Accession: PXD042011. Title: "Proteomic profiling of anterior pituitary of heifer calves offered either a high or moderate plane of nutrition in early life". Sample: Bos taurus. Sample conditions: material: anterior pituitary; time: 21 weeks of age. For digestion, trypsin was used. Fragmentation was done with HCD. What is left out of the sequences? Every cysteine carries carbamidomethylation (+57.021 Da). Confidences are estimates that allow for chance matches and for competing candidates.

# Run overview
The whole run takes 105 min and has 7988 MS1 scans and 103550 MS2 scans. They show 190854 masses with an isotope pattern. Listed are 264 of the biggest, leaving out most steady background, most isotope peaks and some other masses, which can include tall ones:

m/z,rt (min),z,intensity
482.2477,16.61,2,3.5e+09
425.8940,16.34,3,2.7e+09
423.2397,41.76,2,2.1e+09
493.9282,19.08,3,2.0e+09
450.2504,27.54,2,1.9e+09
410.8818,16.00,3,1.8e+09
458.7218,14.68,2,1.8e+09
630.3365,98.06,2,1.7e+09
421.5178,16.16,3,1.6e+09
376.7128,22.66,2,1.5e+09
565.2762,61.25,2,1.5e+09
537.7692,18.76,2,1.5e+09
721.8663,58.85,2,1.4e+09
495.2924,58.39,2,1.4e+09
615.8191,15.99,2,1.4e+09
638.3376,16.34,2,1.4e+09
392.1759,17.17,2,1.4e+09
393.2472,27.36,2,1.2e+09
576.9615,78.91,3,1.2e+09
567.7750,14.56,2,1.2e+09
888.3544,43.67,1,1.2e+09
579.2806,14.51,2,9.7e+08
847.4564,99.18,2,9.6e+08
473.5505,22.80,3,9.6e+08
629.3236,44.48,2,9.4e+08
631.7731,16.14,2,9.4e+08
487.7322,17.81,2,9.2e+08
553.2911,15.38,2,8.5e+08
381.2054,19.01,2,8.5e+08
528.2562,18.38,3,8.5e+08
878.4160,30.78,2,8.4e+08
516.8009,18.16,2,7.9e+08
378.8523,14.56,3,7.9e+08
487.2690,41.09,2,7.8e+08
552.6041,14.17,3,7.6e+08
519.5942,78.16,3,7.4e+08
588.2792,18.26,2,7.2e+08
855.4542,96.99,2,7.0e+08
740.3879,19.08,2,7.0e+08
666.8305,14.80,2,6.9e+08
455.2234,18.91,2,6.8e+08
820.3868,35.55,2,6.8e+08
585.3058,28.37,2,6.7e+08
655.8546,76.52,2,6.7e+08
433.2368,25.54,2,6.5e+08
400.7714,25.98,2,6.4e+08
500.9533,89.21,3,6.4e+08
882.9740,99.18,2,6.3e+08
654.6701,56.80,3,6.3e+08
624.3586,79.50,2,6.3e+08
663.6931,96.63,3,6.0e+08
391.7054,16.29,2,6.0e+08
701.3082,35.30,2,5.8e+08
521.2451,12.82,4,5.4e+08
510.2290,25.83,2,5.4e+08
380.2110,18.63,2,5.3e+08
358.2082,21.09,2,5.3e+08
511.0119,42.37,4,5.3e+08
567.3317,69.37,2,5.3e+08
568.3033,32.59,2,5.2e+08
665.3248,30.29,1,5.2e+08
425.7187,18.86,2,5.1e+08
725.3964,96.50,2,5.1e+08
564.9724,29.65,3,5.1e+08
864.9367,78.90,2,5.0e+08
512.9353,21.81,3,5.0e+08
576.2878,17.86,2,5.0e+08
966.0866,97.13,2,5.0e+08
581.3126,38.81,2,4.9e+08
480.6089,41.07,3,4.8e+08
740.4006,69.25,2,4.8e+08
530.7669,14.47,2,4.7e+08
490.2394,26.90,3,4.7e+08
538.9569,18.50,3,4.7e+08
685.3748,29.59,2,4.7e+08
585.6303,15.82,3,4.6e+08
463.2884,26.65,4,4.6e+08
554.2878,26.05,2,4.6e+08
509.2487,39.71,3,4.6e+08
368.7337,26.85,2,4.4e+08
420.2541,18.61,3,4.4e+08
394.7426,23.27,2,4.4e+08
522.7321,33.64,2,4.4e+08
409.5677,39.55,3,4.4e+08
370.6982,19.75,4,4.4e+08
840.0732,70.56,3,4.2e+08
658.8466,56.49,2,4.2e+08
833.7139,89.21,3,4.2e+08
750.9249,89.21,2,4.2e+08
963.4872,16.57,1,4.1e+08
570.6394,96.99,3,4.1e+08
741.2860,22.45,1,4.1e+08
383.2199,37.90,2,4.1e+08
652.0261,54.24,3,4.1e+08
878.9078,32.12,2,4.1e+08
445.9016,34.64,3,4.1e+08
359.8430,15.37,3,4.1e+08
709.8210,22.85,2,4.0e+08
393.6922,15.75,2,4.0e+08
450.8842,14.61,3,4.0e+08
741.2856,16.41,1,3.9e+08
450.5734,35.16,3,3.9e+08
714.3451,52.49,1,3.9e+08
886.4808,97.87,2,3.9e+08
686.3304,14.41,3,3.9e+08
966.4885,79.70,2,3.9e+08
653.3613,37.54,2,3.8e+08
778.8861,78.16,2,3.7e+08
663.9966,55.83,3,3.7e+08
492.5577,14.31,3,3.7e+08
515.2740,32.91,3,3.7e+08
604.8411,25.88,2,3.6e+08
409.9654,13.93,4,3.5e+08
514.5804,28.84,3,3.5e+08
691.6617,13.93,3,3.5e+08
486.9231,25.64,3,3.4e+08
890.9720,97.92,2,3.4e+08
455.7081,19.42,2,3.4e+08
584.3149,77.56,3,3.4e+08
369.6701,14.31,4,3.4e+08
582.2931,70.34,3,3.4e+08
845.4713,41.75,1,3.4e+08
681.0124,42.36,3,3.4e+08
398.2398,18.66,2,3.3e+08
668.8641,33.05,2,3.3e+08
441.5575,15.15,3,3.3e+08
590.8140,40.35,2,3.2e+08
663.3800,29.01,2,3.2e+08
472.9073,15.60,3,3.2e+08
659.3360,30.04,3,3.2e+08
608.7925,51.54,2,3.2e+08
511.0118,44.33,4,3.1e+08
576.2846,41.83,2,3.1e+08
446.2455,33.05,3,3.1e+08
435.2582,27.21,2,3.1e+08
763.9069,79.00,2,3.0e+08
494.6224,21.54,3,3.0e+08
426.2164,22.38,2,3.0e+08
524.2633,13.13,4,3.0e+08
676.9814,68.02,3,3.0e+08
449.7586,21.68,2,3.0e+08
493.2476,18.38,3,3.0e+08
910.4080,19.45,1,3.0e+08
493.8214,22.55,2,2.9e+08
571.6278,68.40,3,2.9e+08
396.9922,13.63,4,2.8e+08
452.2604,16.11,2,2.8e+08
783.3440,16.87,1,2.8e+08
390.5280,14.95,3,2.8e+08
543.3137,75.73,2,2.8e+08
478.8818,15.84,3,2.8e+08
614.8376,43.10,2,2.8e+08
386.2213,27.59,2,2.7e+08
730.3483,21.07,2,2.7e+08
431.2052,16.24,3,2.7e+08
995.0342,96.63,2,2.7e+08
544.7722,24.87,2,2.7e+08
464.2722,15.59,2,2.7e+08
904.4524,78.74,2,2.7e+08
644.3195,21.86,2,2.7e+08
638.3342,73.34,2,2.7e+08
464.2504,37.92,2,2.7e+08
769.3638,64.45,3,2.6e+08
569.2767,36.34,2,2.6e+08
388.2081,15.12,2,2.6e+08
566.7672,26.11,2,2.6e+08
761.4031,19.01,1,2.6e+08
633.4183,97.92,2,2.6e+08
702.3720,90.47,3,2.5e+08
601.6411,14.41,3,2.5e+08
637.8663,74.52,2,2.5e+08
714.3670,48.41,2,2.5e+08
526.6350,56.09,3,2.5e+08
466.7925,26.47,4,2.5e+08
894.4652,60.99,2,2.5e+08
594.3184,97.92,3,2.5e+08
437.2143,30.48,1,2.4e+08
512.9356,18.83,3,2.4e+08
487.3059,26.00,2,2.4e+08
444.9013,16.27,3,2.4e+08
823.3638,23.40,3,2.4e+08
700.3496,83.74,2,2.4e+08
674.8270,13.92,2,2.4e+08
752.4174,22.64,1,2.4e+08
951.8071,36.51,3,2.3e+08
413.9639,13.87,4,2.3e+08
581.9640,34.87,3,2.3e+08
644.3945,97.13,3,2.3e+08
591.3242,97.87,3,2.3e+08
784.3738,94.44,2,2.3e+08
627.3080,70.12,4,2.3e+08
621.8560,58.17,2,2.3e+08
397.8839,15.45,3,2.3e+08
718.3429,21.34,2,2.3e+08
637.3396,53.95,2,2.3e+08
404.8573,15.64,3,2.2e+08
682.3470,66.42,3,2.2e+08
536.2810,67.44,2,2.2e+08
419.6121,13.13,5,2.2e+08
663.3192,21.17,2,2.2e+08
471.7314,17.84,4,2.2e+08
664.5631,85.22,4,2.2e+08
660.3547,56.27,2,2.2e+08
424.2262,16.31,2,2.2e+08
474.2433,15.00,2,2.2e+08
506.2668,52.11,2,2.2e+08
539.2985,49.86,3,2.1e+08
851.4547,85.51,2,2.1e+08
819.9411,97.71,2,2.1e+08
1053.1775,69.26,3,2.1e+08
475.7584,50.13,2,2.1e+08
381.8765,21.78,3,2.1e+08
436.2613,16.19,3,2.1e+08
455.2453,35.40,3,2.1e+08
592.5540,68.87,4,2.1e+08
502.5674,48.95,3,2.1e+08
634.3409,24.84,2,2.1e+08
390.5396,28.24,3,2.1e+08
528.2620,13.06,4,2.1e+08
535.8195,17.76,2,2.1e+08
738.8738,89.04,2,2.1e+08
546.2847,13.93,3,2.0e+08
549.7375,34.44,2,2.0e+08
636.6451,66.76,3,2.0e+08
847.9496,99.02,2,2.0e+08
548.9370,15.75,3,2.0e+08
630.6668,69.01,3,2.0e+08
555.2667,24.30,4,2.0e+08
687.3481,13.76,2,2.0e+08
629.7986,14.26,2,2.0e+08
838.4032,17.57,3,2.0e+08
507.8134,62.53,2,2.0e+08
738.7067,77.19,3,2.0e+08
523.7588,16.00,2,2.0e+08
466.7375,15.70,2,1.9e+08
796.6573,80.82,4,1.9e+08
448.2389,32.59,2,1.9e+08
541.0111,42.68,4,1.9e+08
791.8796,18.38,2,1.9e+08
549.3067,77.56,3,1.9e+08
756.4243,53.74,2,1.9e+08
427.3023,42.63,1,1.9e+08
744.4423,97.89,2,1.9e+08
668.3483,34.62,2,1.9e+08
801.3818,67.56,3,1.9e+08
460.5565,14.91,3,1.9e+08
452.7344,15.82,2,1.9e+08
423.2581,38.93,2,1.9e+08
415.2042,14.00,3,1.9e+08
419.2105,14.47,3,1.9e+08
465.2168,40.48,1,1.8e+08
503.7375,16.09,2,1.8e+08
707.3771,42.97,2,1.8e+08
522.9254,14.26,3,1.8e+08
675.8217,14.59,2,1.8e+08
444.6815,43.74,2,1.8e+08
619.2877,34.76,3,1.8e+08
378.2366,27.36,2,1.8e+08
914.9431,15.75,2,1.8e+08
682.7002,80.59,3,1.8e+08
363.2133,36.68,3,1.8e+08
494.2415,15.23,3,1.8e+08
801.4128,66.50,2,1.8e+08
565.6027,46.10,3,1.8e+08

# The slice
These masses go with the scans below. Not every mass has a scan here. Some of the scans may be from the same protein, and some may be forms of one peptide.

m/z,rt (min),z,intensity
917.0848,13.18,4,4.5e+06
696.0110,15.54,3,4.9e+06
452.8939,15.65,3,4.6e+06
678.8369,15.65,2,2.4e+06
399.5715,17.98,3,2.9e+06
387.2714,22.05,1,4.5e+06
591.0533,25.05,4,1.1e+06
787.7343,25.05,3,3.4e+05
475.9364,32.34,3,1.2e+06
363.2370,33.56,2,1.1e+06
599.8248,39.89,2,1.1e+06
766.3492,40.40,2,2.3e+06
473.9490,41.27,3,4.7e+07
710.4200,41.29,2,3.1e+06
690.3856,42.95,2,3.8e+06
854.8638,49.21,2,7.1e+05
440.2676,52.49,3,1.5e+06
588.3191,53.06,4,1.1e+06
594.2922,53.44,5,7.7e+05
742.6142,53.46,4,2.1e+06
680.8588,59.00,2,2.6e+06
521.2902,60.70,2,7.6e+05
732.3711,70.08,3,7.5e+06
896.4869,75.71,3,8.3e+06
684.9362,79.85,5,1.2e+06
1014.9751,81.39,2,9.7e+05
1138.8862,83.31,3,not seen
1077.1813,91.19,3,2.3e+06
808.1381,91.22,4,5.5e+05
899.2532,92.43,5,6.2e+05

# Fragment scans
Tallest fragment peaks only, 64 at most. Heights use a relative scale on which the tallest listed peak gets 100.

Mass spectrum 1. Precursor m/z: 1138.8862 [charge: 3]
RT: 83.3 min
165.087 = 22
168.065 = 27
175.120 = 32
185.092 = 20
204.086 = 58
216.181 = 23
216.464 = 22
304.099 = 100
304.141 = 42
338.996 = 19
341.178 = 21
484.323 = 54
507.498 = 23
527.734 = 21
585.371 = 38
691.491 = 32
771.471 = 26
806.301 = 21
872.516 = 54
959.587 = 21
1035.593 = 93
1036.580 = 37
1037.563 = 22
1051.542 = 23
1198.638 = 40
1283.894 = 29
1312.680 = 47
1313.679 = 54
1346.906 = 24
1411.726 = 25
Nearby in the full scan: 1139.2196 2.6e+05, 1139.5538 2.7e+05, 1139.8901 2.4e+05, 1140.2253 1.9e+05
Suggested sequence: GKNQAFIEMHTEEAANTMVNYYTSVTPVLR
Probability correct: 90%
Source protein: Polypyrimidine tract-binding protein 1 (PTBP1, Q8WN55)
Labelled peaks:
  175.120 y1+
  484.323 y4+
  585.371 y5+
  771.471 y7+
  872.516 y8+
  1035.593 y9+
  1198.638 y10+
  1312.680 y11+
  1313.679 y11+ isotope

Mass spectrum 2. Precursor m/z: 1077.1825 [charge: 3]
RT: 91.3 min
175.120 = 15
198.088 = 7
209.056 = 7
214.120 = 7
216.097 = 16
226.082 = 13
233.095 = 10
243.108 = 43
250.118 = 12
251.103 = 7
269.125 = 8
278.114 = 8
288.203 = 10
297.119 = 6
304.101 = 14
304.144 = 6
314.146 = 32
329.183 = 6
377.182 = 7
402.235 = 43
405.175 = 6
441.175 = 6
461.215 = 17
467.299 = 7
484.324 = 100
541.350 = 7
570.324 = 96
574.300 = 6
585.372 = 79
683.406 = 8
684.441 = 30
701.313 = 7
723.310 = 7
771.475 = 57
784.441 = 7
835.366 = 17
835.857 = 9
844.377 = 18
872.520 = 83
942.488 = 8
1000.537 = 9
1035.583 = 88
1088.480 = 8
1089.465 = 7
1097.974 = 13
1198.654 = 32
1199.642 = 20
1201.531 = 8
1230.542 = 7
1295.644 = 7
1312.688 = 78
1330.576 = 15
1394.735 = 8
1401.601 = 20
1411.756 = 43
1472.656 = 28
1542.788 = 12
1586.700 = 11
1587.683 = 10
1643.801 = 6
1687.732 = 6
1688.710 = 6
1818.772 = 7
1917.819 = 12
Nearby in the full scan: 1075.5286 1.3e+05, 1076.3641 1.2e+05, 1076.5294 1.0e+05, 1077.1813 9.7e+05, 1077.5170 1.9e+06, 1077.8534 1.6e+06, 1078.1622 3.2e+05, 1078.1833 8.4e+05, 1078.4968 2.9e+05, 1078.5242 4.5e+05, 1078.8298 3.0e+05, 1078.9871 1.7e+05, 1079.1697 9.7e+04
Relative to scan 1, this peptide measures about 185.11 Da lighter. Recurring here: scan 1's y1+, y4+, y5+, y7+, y8+, y9+, y10+ and y11+.
Suggested sequence: NQAFIEMHTEEAANTMVNYYTSVTPVLR
Probability correct: 99%
Source protein: Polypyrimidine tract-binding protein 1 (PTBP1, Q8WN55)
Labelled peaks:
  175.120 y1+
  288.203 y2+
  484.324 y4+
  585.372 y5+
  684.441 y6+
  771.475 y7+
  872.520 y8+
  1035.583 y9+
  1198.654 y10+
  1312.688 y11+
  1411.756 y12+
  1542.788 y13+
  243.108 b2+
  314.146 b3+
  461.215 b4+
  574.300 b5+
  1201.531 b10+
  1330.576 b11+
  1401.601 b12+
  701.313 b12++
  1472.656 b13+
  1586.700 b14+
  1687.732 b15+
  844.377 b15++
  1818.772 b16+
  1917.819 b17+
  1097.974 b19++
  467.299 y4-NH3+
  1295.644 y11-NH3+
  1394.735 y12-NH3+
  226.082 b2-NH3+
  297.119 b3-NH3+
  835.366 b15-H2O++
  835.857 b15-NH3++
  1089.465 b19-NH3++
  198.088 int(NT-H2O)
  214.120 int(VN)
  216.097 int(NT)
  233.095 int(TM)
  250.118 int(NY-CO)
  278.114 int(NY)
  377.182 int(VNY)
  441.175 int(NYY)

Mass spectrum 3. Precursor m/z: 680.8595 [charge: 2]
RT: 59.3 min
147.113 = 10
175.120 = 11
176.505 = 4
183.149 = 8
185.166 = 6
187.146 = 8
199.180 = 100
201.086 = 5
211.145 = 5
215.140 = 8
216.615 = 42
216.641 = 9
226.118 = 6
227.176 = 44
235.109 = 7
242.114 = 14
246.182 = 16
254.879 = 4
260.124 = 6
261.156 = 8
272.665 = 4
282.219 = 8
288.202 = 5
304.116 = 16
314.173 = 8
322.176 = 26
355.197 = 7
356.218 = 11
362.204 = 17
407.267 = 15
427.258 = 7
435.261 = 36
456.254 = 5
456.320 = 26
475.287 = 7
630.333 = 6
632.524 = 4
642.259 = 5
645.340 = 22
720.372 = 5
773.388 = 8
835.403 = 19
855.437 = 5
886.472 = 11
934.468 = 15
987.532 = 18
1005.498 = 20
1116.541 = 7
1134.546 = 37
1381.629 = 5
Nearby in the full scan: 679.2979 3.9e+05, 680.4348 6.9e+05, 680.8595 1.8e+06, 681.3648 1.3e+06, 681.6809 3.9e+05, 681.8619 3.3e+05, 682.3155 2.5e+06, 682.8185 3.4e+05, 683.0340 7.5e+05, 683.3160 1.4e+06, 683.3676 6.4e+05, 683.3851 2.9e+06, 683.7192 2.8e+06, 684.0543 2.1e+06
Suggested sequence: LIEAVDNMLTNK
Probability correct: 99%
Source protein: EH domain containing 4 (EHD4, E1BJV0)
Labelled peaks:
  147.113 y1+
  261.156 y2+
  362.204 y3+
  475.287 y4+
  720.372 y6+
  835.403 y7+
  934.468 y8+
  1005.498 y9+
  1134.546 y10+
  227.176 b2+
  356.218 b3+
  427.258 b4+
  1116.541 y10-H2O+
  199.180 a2+
  187.146 int(LT-CO)
  201.086 int(EA)
  215.140 int(LT)
  314.173 int(IEA)

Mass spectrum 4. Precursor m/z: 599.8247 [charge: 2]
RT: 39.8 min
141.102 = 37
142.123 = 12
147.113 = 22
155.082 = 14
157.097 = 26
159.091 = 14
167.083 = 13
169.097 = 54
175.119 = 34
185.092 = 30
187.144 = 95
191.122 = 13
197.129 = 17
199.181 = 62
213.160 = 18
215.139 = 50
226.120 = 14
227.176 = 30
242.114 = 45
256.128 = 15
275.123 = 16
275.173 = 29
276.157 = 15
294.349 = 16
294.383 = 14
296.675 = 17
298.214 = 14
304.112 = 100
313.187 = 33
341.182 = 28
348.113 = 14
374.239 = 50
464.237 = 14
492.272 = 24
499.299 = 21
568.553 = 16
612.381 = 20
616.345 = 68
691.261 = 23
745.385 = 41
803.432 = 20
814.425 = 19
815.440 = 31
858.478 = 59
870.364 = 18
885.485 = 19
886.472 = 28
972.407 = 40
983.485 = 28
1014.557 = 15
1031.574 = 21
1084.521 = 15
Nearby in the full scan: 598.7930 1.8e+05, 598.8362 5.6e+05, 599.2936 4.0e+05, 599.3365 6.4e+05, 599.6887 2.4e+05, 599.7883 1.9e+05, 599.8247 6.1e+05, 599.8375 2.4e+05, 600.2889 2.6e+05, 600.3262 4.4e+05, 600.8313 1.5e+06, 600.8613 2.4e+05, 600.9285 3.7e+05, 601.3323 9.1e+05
Suggested sequence: SPGVLEPLGSSR
Probability correct: 99%
Source protein: Serine/arginine repetitive matrix 2 (SRRM2, A0A3Q1M0D6)
Labelled peaks:
  175.119 y1+
  616.345 y6+
  745.385 y7+
  1014.557 y10+
  185.092 b2+
  242.114 b3+
  341.182 b4+
  167.083 b2-H2O+
  157.097 a2+
  313.187 a4+

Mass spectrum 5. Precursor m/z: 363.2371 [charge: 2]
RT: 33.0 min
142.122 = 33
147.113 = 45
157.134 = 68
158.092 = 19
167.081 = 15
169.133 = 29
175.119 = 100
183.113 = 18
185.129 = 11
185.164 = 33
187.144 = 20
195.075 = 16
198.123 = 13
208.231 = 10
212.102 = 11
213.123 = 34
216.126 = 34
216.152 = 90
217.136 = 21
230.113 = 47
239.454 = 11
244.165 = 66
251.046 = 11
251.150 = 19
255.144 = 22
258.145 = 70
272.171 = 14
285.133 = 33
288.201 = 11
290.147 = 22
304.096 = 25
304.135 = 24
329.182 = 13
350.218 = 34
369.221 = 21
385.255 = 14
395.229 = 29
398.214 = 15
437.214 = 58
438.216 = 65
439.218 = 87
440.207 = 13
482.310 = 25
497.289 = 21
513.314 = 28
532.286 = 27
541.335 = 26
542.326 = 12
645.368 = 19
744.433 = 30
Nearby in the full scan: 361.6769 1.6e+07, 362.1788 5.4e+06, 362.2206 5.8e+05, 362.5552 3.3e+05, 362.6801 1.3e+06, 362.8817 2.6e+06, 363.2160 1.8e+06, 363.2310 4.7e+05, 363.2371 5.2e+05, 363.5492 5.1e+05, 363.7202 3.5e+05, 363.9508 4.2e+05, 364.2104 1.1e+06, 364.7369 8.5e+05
Suggested sequence: no peptide assigned

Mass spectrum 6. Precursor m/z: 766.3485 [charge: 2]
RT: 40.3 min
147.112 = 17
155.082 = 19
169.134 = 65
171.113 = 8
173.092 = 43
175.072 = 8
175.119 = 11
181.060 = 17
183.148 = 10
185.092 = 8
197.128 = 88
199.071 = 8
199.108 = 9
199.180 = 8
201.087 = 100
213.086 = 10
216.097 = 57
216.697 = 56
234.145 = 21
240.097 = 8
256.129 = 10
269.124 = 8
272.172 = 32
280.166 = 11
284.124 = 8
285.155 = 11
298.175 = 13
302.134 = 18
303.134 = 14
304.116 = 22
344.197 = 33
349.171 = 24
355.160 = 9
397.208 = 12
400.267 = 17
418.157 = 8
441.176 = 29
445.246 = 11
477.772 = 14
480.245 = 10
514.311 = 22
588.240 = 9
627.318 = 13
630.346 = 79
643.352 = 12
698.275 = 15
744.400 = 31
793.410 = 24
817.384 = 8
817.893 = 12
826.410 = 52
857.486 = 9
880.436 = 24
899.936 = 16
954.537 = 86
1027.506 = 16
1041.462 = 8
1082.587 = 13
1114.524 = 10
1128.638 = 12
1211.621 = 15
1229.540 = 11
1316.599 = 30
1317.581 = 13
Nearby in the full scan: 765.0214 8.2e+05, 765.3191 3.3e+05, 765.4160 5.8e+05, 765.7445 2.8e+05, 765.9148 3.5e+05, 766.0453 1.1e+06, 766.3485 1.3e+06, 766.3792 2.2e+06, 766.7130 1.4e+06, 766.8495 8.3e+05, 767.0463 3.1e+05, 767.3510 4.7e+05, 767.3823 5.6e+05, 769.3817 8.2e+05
Suggested sequence: SQSDSFSYPAIDSK
Probability correct: 99%
Source protein: Serine/arginine repetitive matrix 2 (SRRM2, A0A3Q1M0D6)
Labelled peaks:
  147.112 y1+
  234.145 y2+
  349.171 y3+
  630.346 y6+
  793.410 y7+
  397.208 y7++
  880.436 y8+
  1027.506 y9+
  1316.599 y12+
  216.097 b2+
  303.134 b3+
  418.157 b4+
  199.071 b2-NH3+
  445.246 int(YPAI)

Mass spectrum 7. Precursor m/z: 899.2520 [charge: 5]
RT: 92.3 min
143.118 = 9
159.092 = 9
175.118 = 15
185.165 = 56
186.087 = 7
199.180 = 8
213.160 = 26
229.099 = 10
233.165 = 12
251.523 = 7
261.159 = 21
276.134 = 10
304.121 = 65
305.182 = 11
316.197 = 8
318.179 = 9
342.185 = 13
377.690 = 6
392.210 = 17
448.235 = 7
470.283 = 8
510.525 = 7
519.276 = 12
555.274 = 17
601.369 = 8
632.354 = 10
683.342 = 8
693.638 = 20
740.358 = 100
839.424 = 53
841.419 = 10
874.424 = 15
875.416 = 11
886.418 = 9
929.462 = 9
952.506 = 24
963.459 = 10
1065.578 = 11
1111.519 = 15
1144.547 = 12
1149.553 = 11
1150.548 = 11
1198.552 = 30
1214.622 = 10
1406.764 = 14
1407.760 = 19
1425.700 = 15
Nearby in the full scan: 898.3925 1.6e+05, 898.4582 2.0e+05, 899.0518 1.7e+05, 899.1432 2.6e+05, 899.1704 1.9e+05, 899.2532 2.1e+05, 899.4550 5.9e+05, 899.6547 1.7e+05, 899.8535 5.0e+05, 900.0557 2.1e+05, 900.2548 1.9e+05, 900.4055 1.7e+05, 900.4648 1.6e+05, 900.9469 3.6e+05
Suggested sequence: VLPLEEAYRFHEFHSPALEDADFENKPMILLVGQYSTGK as its M+1 isotope
Probability correct: 85%
Close rivals: something unlisted, probability 15%
Source protein: EH domain containing 4 (EHD4, E1BJV0)
Labelled peaks:
  305.182 y3+
  392.210 y4+
  555.274 y5+
  683.342 y6+
  740.358 y7+
  839.424 y8+
  952.506 y9+
  1065.578 y10+
  1406.764 y13+
  213.160 b2+
  185.165 a2+
  186.087 int(GQ)
  229.099 int(PM)
  342.185 int(PMI)
  1407.760 y13+ isotope

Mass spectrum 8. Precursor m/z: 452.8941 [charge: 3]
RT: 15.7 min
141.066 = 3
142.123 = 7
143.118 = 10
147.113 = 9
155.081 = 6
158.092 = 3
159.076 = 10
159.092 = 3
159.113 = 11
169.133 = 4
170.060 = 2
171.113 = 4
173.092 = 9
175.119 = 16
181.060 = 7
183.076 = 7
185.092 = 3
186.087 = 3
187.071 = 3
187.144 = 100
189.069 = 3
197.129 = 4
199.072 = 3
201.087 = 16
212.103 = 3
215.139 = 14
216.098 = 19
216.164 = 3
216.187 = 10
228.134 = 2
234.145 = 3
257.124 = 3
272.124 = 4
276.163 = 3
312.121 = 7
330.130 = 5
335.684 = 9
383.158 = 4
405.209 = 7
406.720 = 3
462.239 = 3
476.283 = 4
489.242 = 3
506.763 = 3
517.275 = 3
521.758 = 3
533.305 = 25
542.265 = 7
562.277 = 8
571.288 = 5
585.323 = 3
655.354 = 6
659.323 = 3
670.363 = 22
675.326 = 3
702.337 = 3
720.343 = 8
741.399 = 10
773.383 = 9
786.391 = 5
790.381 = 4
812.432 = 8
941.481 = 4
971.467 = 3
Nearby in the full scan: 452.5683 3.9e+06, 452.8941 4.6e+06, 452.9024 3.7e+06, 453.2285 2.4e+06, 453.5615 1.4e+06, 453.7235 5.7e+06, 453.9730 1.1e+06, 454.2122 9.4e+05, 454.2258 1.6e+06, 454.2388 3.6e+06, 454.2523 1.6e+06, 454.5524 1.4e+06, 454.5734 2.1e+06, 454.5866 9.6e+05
Suggested sequence: SQVAGQMLHGGGSK
Probability correct: 99%
Source protein: Carnitine O-acetyltransferase (CRAT, Q08DN5)
Labelled peaks:
  147.113 y1+
  234.145 y2+
  405.209 y5+
  542.265 y6+
  655.354 y7+
  786.391 y8+
  971.467 y10+
  521.758 y11++
  216.098 b2+
  571.288 b6+
  562.277 b12++
  199.072 b2-NH3+

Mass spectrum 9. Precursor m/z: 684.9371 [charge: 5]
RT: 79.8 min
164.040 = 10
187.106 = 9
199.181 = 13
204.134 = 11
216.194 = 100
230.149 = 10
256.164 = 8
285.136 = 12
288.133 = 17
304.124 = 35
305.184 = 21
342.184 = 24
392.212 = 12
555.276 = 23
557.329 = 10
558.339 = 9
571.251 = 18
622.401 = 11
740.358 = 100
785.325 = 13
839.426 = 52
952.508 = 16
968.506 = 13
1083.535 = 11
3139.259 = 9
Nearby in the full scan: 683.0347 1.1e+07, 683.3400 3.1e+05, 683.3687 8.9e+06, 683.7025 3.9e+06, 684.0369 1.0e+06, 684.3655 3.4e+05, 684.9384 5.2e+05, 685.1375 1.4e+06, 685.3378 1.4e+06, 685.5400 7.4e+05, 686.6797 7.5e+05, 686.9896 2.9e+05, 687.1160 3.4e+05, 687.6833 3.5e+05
Suggested sequence: FHEFHSPALEDADFENKPMILLVGQYSTGK
Probability correct: 90%
Source protein: EH domain containing 4 (EHD4, E1BJV0)
Labelled peaks:
  204.134 y2+
  305.184 y3+
  392.212 y4+
  555.276 y5+
  740.358 y7+
  839.426 y8+
  952.508 y9+
  285.136 b2+
  785.325 b6+
  187.106 y2-NH3+
  342.184 int(PMI)

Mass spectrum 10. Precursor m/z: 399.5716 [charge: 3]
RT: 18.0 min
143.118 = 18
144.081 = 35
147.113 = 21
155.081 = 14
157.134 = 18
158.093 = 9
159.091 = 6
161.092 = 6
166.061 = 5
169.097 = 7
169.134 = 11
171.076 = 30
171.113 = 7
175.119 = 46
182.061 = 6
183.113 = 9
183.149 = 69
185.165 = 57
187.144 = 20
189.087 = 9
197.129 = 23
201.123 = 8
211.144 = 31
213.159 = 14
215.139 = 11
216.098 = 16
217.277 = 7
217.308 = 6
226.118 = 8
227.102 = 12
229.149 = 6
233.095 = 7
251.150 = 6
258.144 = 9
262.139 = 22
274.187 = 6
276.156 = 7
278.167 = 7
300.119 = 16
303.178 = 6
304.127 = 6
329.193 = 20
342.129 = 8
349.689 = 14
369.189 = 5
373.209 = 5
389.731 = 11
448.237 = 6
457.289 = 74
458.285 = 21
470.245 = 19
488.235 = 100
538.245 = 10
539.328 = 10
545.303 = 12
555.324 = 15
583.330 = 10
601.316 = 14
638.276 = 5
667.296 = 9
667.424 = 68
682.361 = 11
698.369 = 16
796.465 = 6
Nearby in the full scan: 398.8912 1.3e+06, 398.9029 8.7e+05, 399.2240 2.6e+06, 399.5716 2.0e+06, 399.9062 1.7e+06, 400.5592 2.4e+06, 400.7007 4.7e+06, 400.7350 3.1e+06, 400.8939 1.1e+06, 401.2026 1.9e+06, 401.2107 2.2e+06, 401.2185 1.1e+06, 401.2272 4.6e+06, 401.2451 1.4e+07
Suggested sequence: IVSTEPLPGRK
Probability correct: 99%
Source protein: La-related protein 7 (LARP7, A0A3Q1LP50)
Labelled peaks:
  147.113 y1+
  457.289 y4+
  229.149 y4++
  667.424 y6+
  796.465 y7+
  213.159 b2+
  389.731 y7-H2O++
  185.165 a2+

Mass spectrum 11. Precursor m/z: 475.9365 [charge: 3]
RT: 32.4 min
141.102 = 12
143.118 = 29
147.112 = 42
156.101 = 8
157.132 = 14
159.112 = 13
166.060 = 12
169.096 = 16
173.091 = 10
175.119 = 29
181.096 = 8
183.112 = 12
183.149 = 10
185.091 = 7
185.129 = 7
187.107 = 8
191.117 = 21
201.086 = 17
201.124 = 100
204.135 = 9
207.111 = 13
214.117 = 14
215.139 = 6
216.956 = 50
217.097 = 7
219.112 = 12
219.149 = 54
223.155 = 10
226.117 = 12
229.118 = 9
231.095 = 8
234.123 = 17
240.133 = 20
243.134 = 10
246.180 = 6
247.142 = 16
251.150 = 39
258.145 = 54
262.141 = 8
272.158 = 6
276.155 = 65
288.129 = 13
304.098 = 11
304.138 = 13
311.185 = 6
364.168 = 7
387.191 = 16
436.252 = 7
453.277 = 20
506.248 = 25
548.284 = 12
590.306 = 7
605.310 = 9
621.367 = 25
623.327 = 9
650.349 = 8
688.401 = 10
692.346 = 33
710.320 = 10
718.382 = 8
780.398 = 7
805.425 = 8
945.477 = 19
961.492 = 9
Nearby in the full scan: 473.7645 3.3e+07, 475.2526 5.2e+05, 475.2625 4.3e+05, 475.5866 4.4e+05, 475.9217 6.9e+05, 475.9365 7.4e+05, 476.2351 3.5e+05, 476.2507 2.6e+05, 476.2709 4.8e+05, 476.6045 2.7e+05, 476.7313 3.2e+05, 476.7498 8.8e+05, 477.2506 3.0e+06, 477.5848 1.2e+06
Suggested sequence: NKPIPALSVTEEK
Probability correct: 99%
Source protein: La-related protein 7 (LARP7, A0A3Q1LP50)
Labelled peaks:
  147.112 y1+
  276.155 y2+
  506.248 y4+
  605.310 y5+
  692.346 y6+
  805.425 y7+
  453.277 b4+
  621.367 b6+
  311.185 b6++
  258.145 y2-H2O+
  387.191 y3-H2O+
  226.117 b2-NH3+
  436.252 b4-NH3+
  272.158 int(ALS)

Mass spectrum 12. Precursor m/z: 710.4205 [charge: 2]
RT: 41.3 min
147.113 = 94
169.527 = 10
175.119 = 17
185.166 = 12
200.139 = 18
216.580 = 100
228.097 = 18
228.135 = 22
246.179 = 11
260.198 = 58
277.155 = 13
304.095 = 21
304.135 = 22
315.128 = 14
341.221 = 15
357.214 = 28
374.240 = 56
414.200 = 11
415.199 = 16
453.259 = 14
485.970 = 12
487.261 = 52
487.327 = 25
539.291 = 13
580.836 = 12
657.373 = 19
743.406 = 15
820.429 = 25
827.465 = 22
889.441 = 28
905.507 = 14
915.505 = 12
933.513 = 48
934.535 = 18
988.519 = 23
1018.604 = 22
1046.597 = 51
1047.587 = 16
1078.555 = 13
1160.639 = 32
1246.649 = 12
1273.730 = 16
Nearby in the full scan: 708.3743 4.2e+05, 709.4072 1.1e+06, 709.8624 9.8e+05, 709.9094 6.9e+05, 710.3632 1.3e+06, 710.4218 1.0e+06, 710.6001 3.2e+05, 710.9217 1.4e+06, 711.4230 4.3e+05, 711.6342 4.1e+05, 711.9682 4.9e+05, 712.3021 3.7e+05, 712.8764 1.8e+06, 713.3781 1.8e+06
Suggested sequence: RKSDGIYIINLK
Probability correct: 99%
Source protein: Small ribosomal subunit protein uS2 (RPSA, P26452)
Labelled peaks:
  147.113 y1+
  260.198 y2+
  374.240 y3+
  487.327 y4+
  487.261 b4+
  657.373 b6+
  820.429 b7+
  933.513 b8+
  1046.597 b9+
  1160.639 b10+
  1273.730 b11+
  357.214 y3-NH3+
  915.505 b8-H2O+
  1018.604 a9+
  200.139 int(IN-CO)
  228.135 int(IN)
  277.155 int(IY)
  341.221 int(IIN)

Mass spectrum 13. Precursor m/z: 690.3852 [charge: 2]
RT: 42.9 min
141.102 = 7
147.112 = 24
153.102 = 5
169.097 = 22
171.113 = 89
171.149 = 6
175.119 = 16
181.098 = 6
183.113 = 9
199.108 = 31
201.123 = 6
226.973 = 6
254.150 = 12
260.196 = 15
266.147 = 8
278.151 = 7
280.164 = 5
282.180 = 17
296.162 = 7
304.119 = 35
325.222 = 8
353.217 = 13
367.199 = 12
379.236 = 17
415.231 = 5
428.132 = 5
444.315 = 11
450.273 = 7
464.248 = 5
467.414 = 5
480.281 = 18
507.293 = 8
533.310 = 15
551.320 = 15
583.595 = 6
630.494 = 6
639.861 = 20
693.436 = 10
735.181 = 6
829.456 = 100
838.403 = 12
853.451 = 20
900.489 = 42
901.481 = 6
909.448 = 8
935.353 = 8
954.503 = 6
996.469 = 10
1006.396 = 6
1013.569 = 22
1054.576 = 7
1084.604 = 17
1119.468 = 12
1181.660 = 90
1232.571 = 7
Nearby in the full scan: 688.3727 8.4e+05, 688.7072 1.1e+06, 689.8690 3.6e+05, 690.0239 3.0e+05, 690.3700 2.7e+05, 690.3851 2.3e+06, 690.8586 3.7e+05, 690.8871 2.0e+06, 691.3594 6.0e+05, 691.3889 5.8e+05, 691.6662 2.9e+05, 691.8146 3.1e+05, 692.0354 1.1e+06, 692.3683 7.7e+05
Suggested sequence: TPPALAPANLTSAR
Probability correct: 99%
Source protein: Serine/arginine repetitive matrix 2 (SRRM2, A0A3Q1M0D6)
Labelled peaks:
  175.119 y1+
  829.456 y8+
  415.231 y8++
  900.489 y9+
  1013.569 y10+
  507.293 y10++
  1084.604 y11+
  1181.660 y12+
  639.861 y13++
  199.108 b2+
  296.162 b3+
  367.199 b4+
  480.281 b5+
  551.320 b6+
  181.098 b2-H2O+
  278.151 b3-H2O+
  533.310 b6-H2O+
  171.113 a2+
  141.102 int(PA-CO)
  169.097 int(PA)
  282.180 int(PAL)
  353.217 int(PALA)
  379.236 int(PPAL)
  450.273 int(PPALA)

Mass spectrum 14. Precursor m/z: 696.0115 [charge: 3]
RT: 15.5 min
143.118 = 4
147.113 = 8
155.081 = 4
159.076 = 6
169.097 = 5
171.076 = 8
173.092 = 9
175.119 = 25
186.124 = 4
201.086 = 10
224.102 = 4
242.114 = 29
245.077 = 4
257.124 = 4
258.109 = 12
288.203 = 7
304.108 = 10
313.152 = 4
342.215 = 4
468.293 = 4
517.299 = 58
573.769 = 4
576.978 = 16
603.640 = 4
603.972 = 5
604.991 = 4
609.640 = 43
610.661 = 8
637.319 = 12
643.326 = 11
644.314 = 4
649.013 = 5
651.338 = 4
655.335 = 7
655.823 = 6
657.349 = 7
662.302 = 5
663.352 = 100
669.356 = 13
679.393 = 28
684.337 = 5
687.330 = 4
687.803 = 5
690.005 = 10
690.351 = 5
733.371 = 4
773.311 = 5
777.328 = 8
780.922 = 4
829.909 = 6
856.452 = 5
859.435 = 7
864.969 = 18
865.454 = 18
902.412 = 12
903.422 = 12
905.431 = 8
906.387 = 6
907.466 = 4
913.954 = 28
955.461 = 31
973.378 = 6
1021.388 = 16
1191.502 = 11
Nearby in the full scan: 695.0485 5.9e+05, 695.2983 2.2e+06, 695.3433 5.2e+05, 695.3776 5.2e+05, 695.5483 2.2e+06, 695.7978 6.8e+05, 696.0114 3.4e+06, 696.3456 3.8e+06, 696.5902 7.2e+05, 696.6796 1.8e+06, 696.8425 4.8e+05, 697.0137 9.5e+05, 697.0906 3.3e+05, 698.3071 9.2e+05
Suggested sequence: ASTPAGSTRGS[Phospho]PTRPNPPVR
Probability correct: 80%
Close rivals: ASTPAGS[Phospho]TRGSPTRPNPPVR, probability 5%; something unlisted, probability 15%
Source protein: DPYSL3 protein (DPYSL3, A7MBI5)
Labelled peaks, taking the likeliest candidate:
  175.119 y1+
  186.124 y3++
  468.293 y4+
  679.393 y6+
  517.299 y9++
  829.909 y15++
  913.954 y17++
  609.640 y17+++
  643.326 y18+++
  159.076 b2+
  780.922 y15-H3PO4++
  864.969 y17-H3PO4++
  242.114 b3-H2O+
  955.461 b11-H3PO4+
  655.335 b14-H3PO4++
  907.466 b19-H3PO4++
  663.352 precursor-H3PO4+++
  690.005 precursor-H2O+++
  169.097 int(PA)
  313.152 int(PAGS)

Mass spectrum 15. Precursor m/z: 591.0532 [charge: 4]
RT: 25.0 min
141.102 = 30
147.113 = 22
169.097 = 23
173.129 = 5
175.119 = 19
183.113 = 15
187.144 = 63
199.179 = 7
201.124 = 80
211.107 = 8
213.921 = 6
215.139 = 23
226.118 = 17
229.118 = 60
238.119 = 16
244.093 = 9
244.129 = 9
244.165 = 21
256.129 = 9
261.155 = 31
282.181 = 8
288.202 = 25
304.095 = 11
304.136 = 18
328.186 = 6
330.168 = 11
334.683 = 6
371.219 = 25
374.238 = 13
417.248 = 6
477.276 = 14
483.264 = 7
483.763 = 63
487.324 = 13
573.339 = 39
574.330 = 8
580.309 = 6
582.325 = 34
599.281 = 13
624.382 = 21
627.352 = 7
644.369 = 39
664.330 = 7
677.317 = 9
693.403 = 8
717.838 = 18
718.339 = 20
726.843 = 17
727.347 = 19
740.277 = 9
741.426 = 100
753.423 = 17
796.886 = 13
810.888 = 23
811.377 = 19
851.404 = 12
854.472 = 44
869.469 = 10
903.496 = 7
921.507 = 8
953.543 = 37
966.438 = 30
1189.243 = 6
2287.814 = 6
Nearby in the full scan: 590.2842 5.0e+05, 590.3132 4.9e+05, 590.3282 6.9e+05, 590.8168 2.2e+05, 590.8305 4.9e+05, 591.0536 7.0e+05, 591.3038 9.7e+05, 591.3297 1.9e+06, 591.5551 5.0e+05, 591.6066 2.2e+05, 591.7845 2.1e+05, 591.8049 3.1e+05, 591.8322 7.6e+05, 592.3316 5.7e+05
Suggested sequence: GQGREESREPAPASPAPAGVEIR
Probability correct: 90%
Source protein: DPYSL3 protein (DPYSL3, A7MBI5)
Labelled peaks:
  175.119 y1+
  288.202 y2+
  417.248 y3+
  573.339 y5+
  644.369 y6+
  741.426 y7+
  371.219 y7++
  599.281 b11++
  726.843 b14++
  810.888 b16++
  627.352 y6-NH3+
  717.838 b14-H2O++
  718.339 b14-NH3++
  226.118 int(PAG)
  238.119 int(PAS-H2O)
  256.129 int(PAS)
  727.347 b14++ isotope

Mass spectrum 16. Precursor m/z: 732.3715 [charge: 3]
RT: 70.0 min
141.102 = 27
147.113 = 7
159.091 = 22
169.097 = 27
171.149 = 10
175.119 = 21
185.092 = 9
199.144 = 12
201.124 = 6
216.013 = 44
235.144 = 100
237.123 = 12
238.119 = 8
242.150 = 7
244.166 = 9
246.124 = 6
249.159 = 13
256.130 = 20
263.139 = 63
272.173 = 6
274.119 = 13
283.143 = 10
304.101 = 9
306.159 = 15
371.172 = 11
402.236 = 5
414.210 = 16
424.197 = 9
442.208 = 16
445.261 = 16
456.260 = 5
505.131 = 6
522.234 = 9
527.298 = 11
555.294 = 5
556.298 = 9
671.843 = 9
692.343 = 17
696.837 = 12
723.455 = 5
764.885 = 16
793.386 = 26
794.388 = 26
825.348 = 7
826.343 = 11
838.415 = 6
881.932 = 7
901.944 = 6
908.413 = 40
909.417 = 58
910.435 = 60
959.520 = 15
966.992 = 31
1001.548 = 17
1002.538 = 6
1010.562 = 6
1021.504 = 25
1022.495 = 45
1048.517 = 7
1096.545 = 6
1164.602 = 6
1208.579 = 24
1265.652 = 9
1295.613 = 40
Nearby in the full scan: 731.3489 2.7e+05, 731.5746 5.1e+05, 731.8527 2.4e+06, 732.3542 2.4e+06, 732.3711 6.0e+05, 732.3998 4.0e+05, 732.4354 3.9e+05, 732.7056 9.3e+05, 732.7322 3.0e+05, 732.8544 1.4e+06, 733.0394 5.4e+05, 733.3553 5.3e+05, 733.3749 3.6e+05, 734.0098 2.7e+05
Suggested sequence: VYIGSFWTQPLQNTDNRR
Probability correct: 99%
Source protein: EH domain containing 4 (EHD4, E1BJV0)
Labelled peaks:
  175.119 y1+
  445.261 y3+
  671.843 y11++
  764.885 y12++
  838.415 y13++
  881.932 y14++
  910.435 y15++
  966.992 y16++
  1048.517 y17++
  263.139 b2+
  1096.545 y9-NH3+
  235.144 a2+
  159.091 W immonium
Probably co-isolated: APSWIDTGLSEMR, charge 2, m/z 731.85; its peaks: b2+ 169.097, b3+ 256.130, y2+ 306.159, b4+ 442.208, y4+ 522.234, b5+ 555.294, y6+ 692.343, y7+ 793.386, y8+ 908.413

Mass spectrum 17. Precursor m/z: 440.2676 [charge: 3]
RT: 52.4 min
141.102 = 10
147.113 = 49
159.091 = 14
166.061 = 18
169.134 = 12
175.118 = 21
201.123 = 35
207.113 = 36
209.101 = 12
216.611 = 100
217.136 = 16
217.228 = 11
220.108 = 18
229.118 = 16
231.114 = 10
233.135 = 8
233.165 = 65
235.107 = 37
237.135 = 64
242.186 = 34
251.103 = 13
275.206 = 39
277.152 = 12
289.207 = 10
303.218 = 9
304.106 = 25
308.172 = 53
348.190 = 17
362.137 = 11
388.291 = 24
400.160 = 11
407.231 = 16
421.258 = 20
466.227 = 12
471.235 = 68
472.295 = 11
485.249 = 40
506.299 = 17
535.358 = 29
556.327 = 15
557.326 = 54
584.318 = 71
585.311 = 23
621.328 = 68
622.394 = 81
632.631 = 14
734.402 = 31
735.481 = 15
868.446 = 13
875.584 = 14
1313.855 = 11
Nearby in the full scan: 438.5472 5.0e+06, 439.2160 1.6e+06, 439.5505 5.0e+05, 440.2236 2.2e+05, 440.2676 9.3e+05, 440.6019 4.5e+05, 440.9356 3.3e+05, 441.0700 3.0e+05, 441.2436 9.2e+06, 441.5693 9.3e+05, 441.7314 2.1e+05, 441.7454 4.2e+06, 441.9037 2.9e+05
Suggested sequence: VHAYIISFLKK
Probability correct: 99%
Source protein: EH domain containing 4 (EHD4, E1BJV0)
Labelled peaks:
  147.113 y1+
  275.206 y2+
  388.291 y3+
  535.358 y4+
  622.394 y5+
  735.481 y6+
  237.135 b2+
  308.172 b3+
  471.235 b4+
  584.318 b5+
  556.327 a5+
  348.190 int(AYI)
  485.249 int(HAYI)

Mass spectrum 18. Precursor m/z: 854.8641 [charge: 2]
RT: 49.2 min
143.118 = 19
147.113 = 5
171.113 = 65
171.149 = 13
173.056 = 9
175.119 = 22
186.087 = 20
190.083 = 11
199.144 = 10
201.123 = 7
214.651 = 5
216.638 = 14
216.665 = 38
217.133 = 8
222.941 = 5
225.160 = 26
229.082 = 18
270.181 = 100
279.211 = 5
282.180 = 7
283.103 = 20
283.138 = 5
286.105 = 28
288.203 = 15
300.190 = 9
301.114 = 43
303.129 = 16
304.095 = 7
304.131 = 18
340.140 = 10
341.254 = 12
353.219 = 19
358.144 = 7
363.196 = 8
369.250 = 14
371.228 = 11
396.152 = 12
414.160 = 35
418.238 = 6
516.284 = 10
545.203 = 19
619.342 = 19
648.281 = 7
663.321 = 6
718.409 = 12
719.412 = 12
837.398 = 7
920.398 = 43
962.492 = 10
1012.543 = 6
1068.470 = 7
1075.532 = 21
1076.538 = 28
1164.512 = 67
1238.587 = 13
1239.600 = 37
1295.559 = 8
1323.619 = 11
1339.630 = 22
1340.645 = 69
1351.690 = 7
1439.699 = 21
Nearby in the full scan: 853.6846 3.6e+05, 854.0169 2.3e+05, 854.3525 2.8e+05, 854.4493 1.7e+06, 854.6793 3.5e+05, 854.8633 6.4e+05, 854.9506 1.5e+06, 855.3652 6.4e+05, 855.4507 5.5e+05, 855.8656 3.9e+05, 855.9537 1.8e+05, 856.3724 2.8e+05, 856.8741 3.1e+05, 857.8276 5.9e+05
Suggested sequence: [Acetyl]-ADGQMPFPCHYTSR
Probability correct: 99%
Source protein: Heat shock protein beta-8 (HSPB8, Q5EAC9)
Labelled peaks:
  175.119 y1+
  363.196 y3+
  663.321 y5+
  920.398 y7+
  1164.512 y9+
  1295.559 y10+
  648.281 y10++
  229.082 b2+
  286.105 b3+
  414.160 b4+
  545.203 b5+
  396.152 b4-H2O+
  301.114 int(DGQ)
Probably co-isolated: VAVVTYNNEVTTEIR, charge 2, m/z 854.45; its peaks: b2+ 171.113, b3+ 270.181, y2+ 288.203, b4+ 369.250, y5+ 619.342, y6+ 718.409, y9+ 1075.532

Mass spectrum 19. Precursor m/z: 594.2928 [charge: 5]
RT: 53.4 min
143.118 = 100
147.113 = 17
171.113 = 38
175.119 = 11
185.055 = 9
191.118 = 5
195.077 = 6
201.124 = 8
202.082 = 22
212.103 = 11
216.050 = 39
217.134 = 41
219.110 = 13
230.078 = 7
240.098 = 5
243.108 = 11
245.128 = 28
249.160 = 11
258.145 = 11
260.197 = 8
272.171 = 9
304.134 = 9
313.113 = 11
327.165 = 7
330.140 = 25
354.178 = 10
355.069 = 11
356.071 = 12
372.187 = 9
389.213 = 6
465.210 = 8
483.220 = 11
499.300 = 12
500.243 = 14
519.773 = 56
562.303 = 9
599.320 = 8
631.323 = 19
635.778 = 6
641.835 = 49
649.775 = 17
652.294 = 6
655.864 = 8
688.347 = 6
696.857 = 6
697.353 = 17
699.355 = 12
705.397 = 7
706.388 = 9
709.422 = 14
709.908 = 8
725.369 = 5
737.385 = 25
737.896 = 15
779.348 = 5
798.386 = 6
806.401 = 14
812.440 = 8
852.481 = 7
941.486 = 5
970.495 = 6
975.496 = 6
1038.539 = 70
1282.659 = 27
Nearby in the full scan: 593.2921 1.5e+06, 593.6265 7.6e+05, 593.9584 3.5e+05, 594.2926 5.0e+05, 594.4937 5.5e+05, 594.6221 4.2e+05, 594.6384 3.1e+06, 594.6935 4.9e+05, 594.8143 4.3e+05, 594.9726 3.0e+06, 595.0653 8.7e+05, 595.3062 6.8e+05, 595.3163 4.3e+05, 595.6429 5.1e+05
Suggested sequence: RGWDSSHEDDLPVYLARPGTTDQVPR
Probability correct: 90%
Source protein: DPYSL3 protein (DPYSL3, A7MBI5)
Labelled peaks:
  175.119 y1+
  272.171 y2+
  499.300 y4+
  970.495 y9+
  599.320 y11++
  655.864 y12++
  737.385 y13++
  649.775 b11++
  697.353 y6-H2O+
Probably co-isolated: GISNQPFPELHCAALK, charge 3, m/z 594.64; its peaks: y1+ 147.113, b2+ 171.113, b3+ 258.145, y2+ 260.197, b4+ 372.187, b5+ 500.243, y5+ 562.303, y6+ 699.355, y7+ 812.440, y8+ 941.486, y9+ 1038.539, y11+ 1282.659

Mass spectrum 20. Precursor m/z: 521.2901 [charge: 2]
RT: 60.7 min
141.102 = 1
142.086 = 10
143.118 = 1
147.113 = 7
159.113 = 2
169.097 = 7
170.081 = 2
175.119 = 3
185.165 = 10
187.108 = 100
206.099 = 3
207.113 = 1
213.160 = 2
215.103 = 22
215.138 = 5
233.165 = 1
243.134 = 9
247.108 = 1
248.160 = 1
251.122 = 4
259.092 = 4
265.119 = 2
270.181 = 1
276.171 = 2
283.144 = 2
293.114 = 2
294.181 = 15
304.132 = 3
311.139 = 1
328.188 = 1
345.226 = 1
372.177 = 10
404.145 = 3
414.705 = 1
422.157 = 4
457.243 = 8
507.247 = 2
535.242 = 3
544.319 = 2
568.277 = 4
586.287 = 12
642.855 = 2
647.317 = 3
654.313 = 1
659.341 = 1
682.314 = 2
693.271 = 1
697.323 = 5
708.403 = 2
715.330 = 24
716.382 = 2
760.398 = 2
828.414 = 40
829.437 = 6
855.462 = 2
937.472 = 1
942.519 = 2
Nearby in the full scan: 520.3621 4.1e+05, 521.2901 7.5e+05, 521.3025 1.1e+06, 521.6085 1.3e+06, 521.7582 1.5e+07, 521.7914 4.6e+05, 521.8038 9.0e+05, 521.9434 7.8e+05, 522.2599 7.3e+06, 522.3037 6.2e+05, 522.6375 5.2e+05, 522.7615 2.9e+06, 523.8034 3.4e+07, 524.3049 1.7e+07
Suggested sequence: VSFSTVVFR
Probability correct: 95%
Source protein: FERM domain containing kindlin 1 (FERMT1, A0A3Q1MW48)
Labelled peaks:
  175.119 y1+
  708.403 y6+
  187.108 b2+
  169.097 b2-H2O+
  159.113 a2+
Probably co-isolated: DVIEEYFK, charge 2, m/z 521.76; its peaks: y1+ 147.113, b2+ 215.103, y2+ 294.181, b3+ 328.188, y3+ 457.243, y4+ 586.287, y5+ 715.330, y6+ 828.414

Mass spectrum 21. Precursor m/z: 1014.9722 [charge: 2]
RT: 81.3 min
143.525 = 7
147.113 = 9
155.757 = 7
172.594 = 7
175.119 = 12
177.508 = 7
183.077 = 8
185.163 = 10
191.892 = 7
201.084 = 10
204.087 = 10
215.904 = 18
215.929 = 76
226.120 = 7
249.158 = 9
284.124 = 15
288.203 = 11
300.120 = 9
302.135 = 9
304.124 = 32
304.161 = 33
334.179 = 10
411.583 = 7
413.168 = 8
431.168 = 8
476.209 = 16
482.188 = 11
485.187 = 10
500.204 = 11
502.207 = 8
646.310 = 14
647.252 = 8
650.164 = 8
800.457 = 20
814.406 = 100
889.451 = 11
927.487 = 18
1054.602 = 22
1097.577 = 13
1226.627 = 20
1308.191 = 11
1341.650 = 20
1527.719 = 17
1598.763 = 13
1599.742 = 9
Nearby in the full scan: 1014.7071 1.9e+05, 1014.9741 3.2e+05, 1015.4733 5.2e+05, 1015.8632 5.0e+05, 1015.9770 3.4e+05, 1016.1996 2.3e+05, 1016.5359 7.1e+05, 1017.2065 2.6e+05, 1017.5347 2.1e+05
Suggested sequence: GGMGQAWDEGLLPAGLGDER
Probability correct: 99%
Source protein: Chromogranin-A (CHGA, A0A140T879)
Labelled peaks:
  175.119 y1+
  304.161 y2+
  476.209 y4+
  646.310 y6+
  814.406 y8+
  927.487 y9+
  1097.577 y11+
  1226.627 y12+
  1341.650 y13+
  1527.719 y14+
  1598.763 y15+
  431.168 b5+
  502.207 b6+
  413.168 b5-H2O+
  485.187 b6-NH3+

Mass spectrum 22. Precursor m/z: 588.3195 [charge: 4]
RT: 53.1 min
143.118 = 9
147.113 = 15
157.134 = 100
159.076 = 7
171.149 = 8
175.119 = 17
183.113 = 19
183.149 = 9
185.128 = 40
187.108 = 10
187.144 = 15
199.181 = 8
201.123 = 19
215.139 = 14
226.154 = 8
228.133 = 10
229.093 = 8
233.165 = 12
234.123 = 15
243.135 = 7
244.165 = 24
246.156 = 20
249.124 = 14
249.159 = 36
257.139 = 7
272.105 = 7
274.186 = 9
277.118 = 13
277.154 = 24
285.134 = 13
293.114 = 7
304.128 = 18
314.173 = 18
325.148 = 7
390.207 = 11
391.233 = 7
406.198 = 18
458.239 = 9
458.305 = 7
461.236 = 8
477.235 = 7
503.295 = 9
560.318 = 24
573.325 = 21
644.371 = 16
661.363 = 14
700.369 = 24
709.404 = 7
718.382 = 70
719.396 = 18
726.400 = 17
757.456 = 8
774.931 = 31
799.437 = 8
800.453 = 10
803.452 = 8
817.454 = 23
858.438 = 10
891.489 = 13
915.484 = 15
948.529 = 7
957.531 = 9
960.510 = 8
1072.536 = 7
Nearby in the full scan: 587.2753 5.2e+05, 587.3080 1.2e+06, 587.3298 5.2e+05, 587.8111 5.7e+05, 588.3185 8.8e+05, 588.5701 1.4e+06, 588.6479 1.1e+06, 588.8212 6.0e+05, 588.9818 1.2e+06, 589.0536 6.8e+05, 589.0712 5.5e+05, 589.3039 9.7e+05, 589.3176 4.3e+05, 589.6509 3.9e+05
Suggested sequence: AIEFLNNPPEEAPRKPGVFPK
Probability correct: 90%
Source protein: La-related protein 7 (LARP7, A0A3Q1LP50)
Labelled peaks:
  147.113 y1+
  244.165 y2+
  391.233 y3+
  644.371 y6+
  726.400 y13++
  774.931 y14++
  185.128 b2+
  314.173 b3+
  461.236 b4+
  226.154 y2-H2O+
  157.134 a2+

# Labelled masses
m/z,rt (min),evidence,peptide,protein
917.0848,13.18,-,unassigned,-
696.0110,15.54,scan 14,ASTPAGSTRGS[Phospho]PTRPNPPVR (site uncertain),DPYSL3
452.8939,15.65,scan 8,SQVAGQMLHGGGSK,CRAT
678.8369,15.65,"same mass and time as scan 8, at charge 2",SQVAGQMLHGGGSK,CRAT
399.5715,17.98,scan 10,IVSTEPLPGRK,LARP7
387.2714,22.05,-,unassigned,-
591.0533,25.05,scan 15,GQGREESREPAPASPAPAGVEIR,DPYSL3
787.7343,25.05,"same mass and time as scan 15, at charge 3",GQGREESREPAPASPAPAGVEIR,DPYSL3
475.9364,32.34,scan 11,NKPIPALSVTEEK,LARP7
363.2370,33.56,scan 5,unassigned,-
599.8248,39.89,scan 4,SPGVLEPLGSSR,SRRM2
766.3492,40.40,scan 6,SQSDSFSYPAIDSK,SRRM2
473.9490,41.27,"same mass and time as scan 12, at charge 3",RKSDGIYIINLK,RPSA
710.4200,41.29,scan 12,RKSDGIYIINLK,RPSA
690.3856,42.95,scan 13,TPPALAPANLTSAR,SRRM2
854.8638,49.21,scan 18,[Acetyl]-ADGQMPFPCHYTSR,HSPB8
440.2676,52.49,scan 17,VHAYIISFLKK,EHD4
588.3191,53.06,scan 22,AIEFLNNPPEEAPRKPGVFPK,LARP7
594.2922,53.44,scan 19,RGWDSSHEDDLPVYLARPGTTDQVPR,DPYSL3
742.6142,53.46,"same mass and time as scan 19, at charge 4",RGWDSSHEDDLPVYLARPGTTDQVPR,DPYSL3
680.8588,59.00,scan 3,LIEAVDNMLTNK,EHD4
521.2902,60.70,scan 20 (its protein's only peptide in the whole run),VSFSTVVFR,FERMT1 (rests on one peptide)
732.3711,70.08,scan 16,VYIGSFWTQPLQNTDNRR,EHD4
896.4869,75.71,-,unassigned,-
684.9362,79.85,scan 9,FHEFHSPALEDADFENKPMILLVGQYSTGK,EHD4
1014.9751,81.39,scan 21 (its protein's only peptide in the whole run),GGMGQAWDEGLLPAGLGDER,CHGA (rests on one peptide)
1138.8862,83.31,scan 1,GKNQAFIEMHTEEAANTMVNYYTSVTPVLR,PTBP1
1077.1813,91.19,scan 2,NQAFIEMHTEEAANTMVNYYTSVTPVLR,PTBP1
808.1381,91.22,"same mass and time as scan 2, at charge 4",NQAFIEMHTEEAANTMVNYYTSVTPVLR,PTBP1
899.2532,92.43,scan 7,VLPLEEAYRFHEFHSPALEDADFENKPMILLVGQYSTGK as its M+1 isotope,EHD4

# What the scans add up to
- Scans 1 and 2: 2 peptides of Polypyrimidine tract-binding protein 1 (PTBP1, Q8WN55). These scans cover residues 93-122 of its 557 residues.
- Scans 3, 7, 9, 16 and 17: 5 peptides of EH domain containing 4 (EHD4, E1BJV0). These scans cover residues 35-73, 254-271, 308-318 and 380-391 of its 540 residues.
- Scans 4, 6 and 13: 3 peptides of Serine/arginine repetitive matrix 2 (SRRM2, A0A3Q1M0D6). These scans cover residues 1124-1137, 2114-2125 and 2339-2352 of its 2741 residues.
- Scans 10, 11 and 22: 3 peptides of La-related protein 7 (LARP7, A0A3Q1LP50). These scans cover residues 180-200, 204-216 and 455-465 of its 578 residues.
- Scans 14, 15 and 19: 3 peptides of DPYSL3 protein (DPYSL3, A7MBI5). These scans cover residues 6-31, 89-111 and 626-645 of its 684 residues.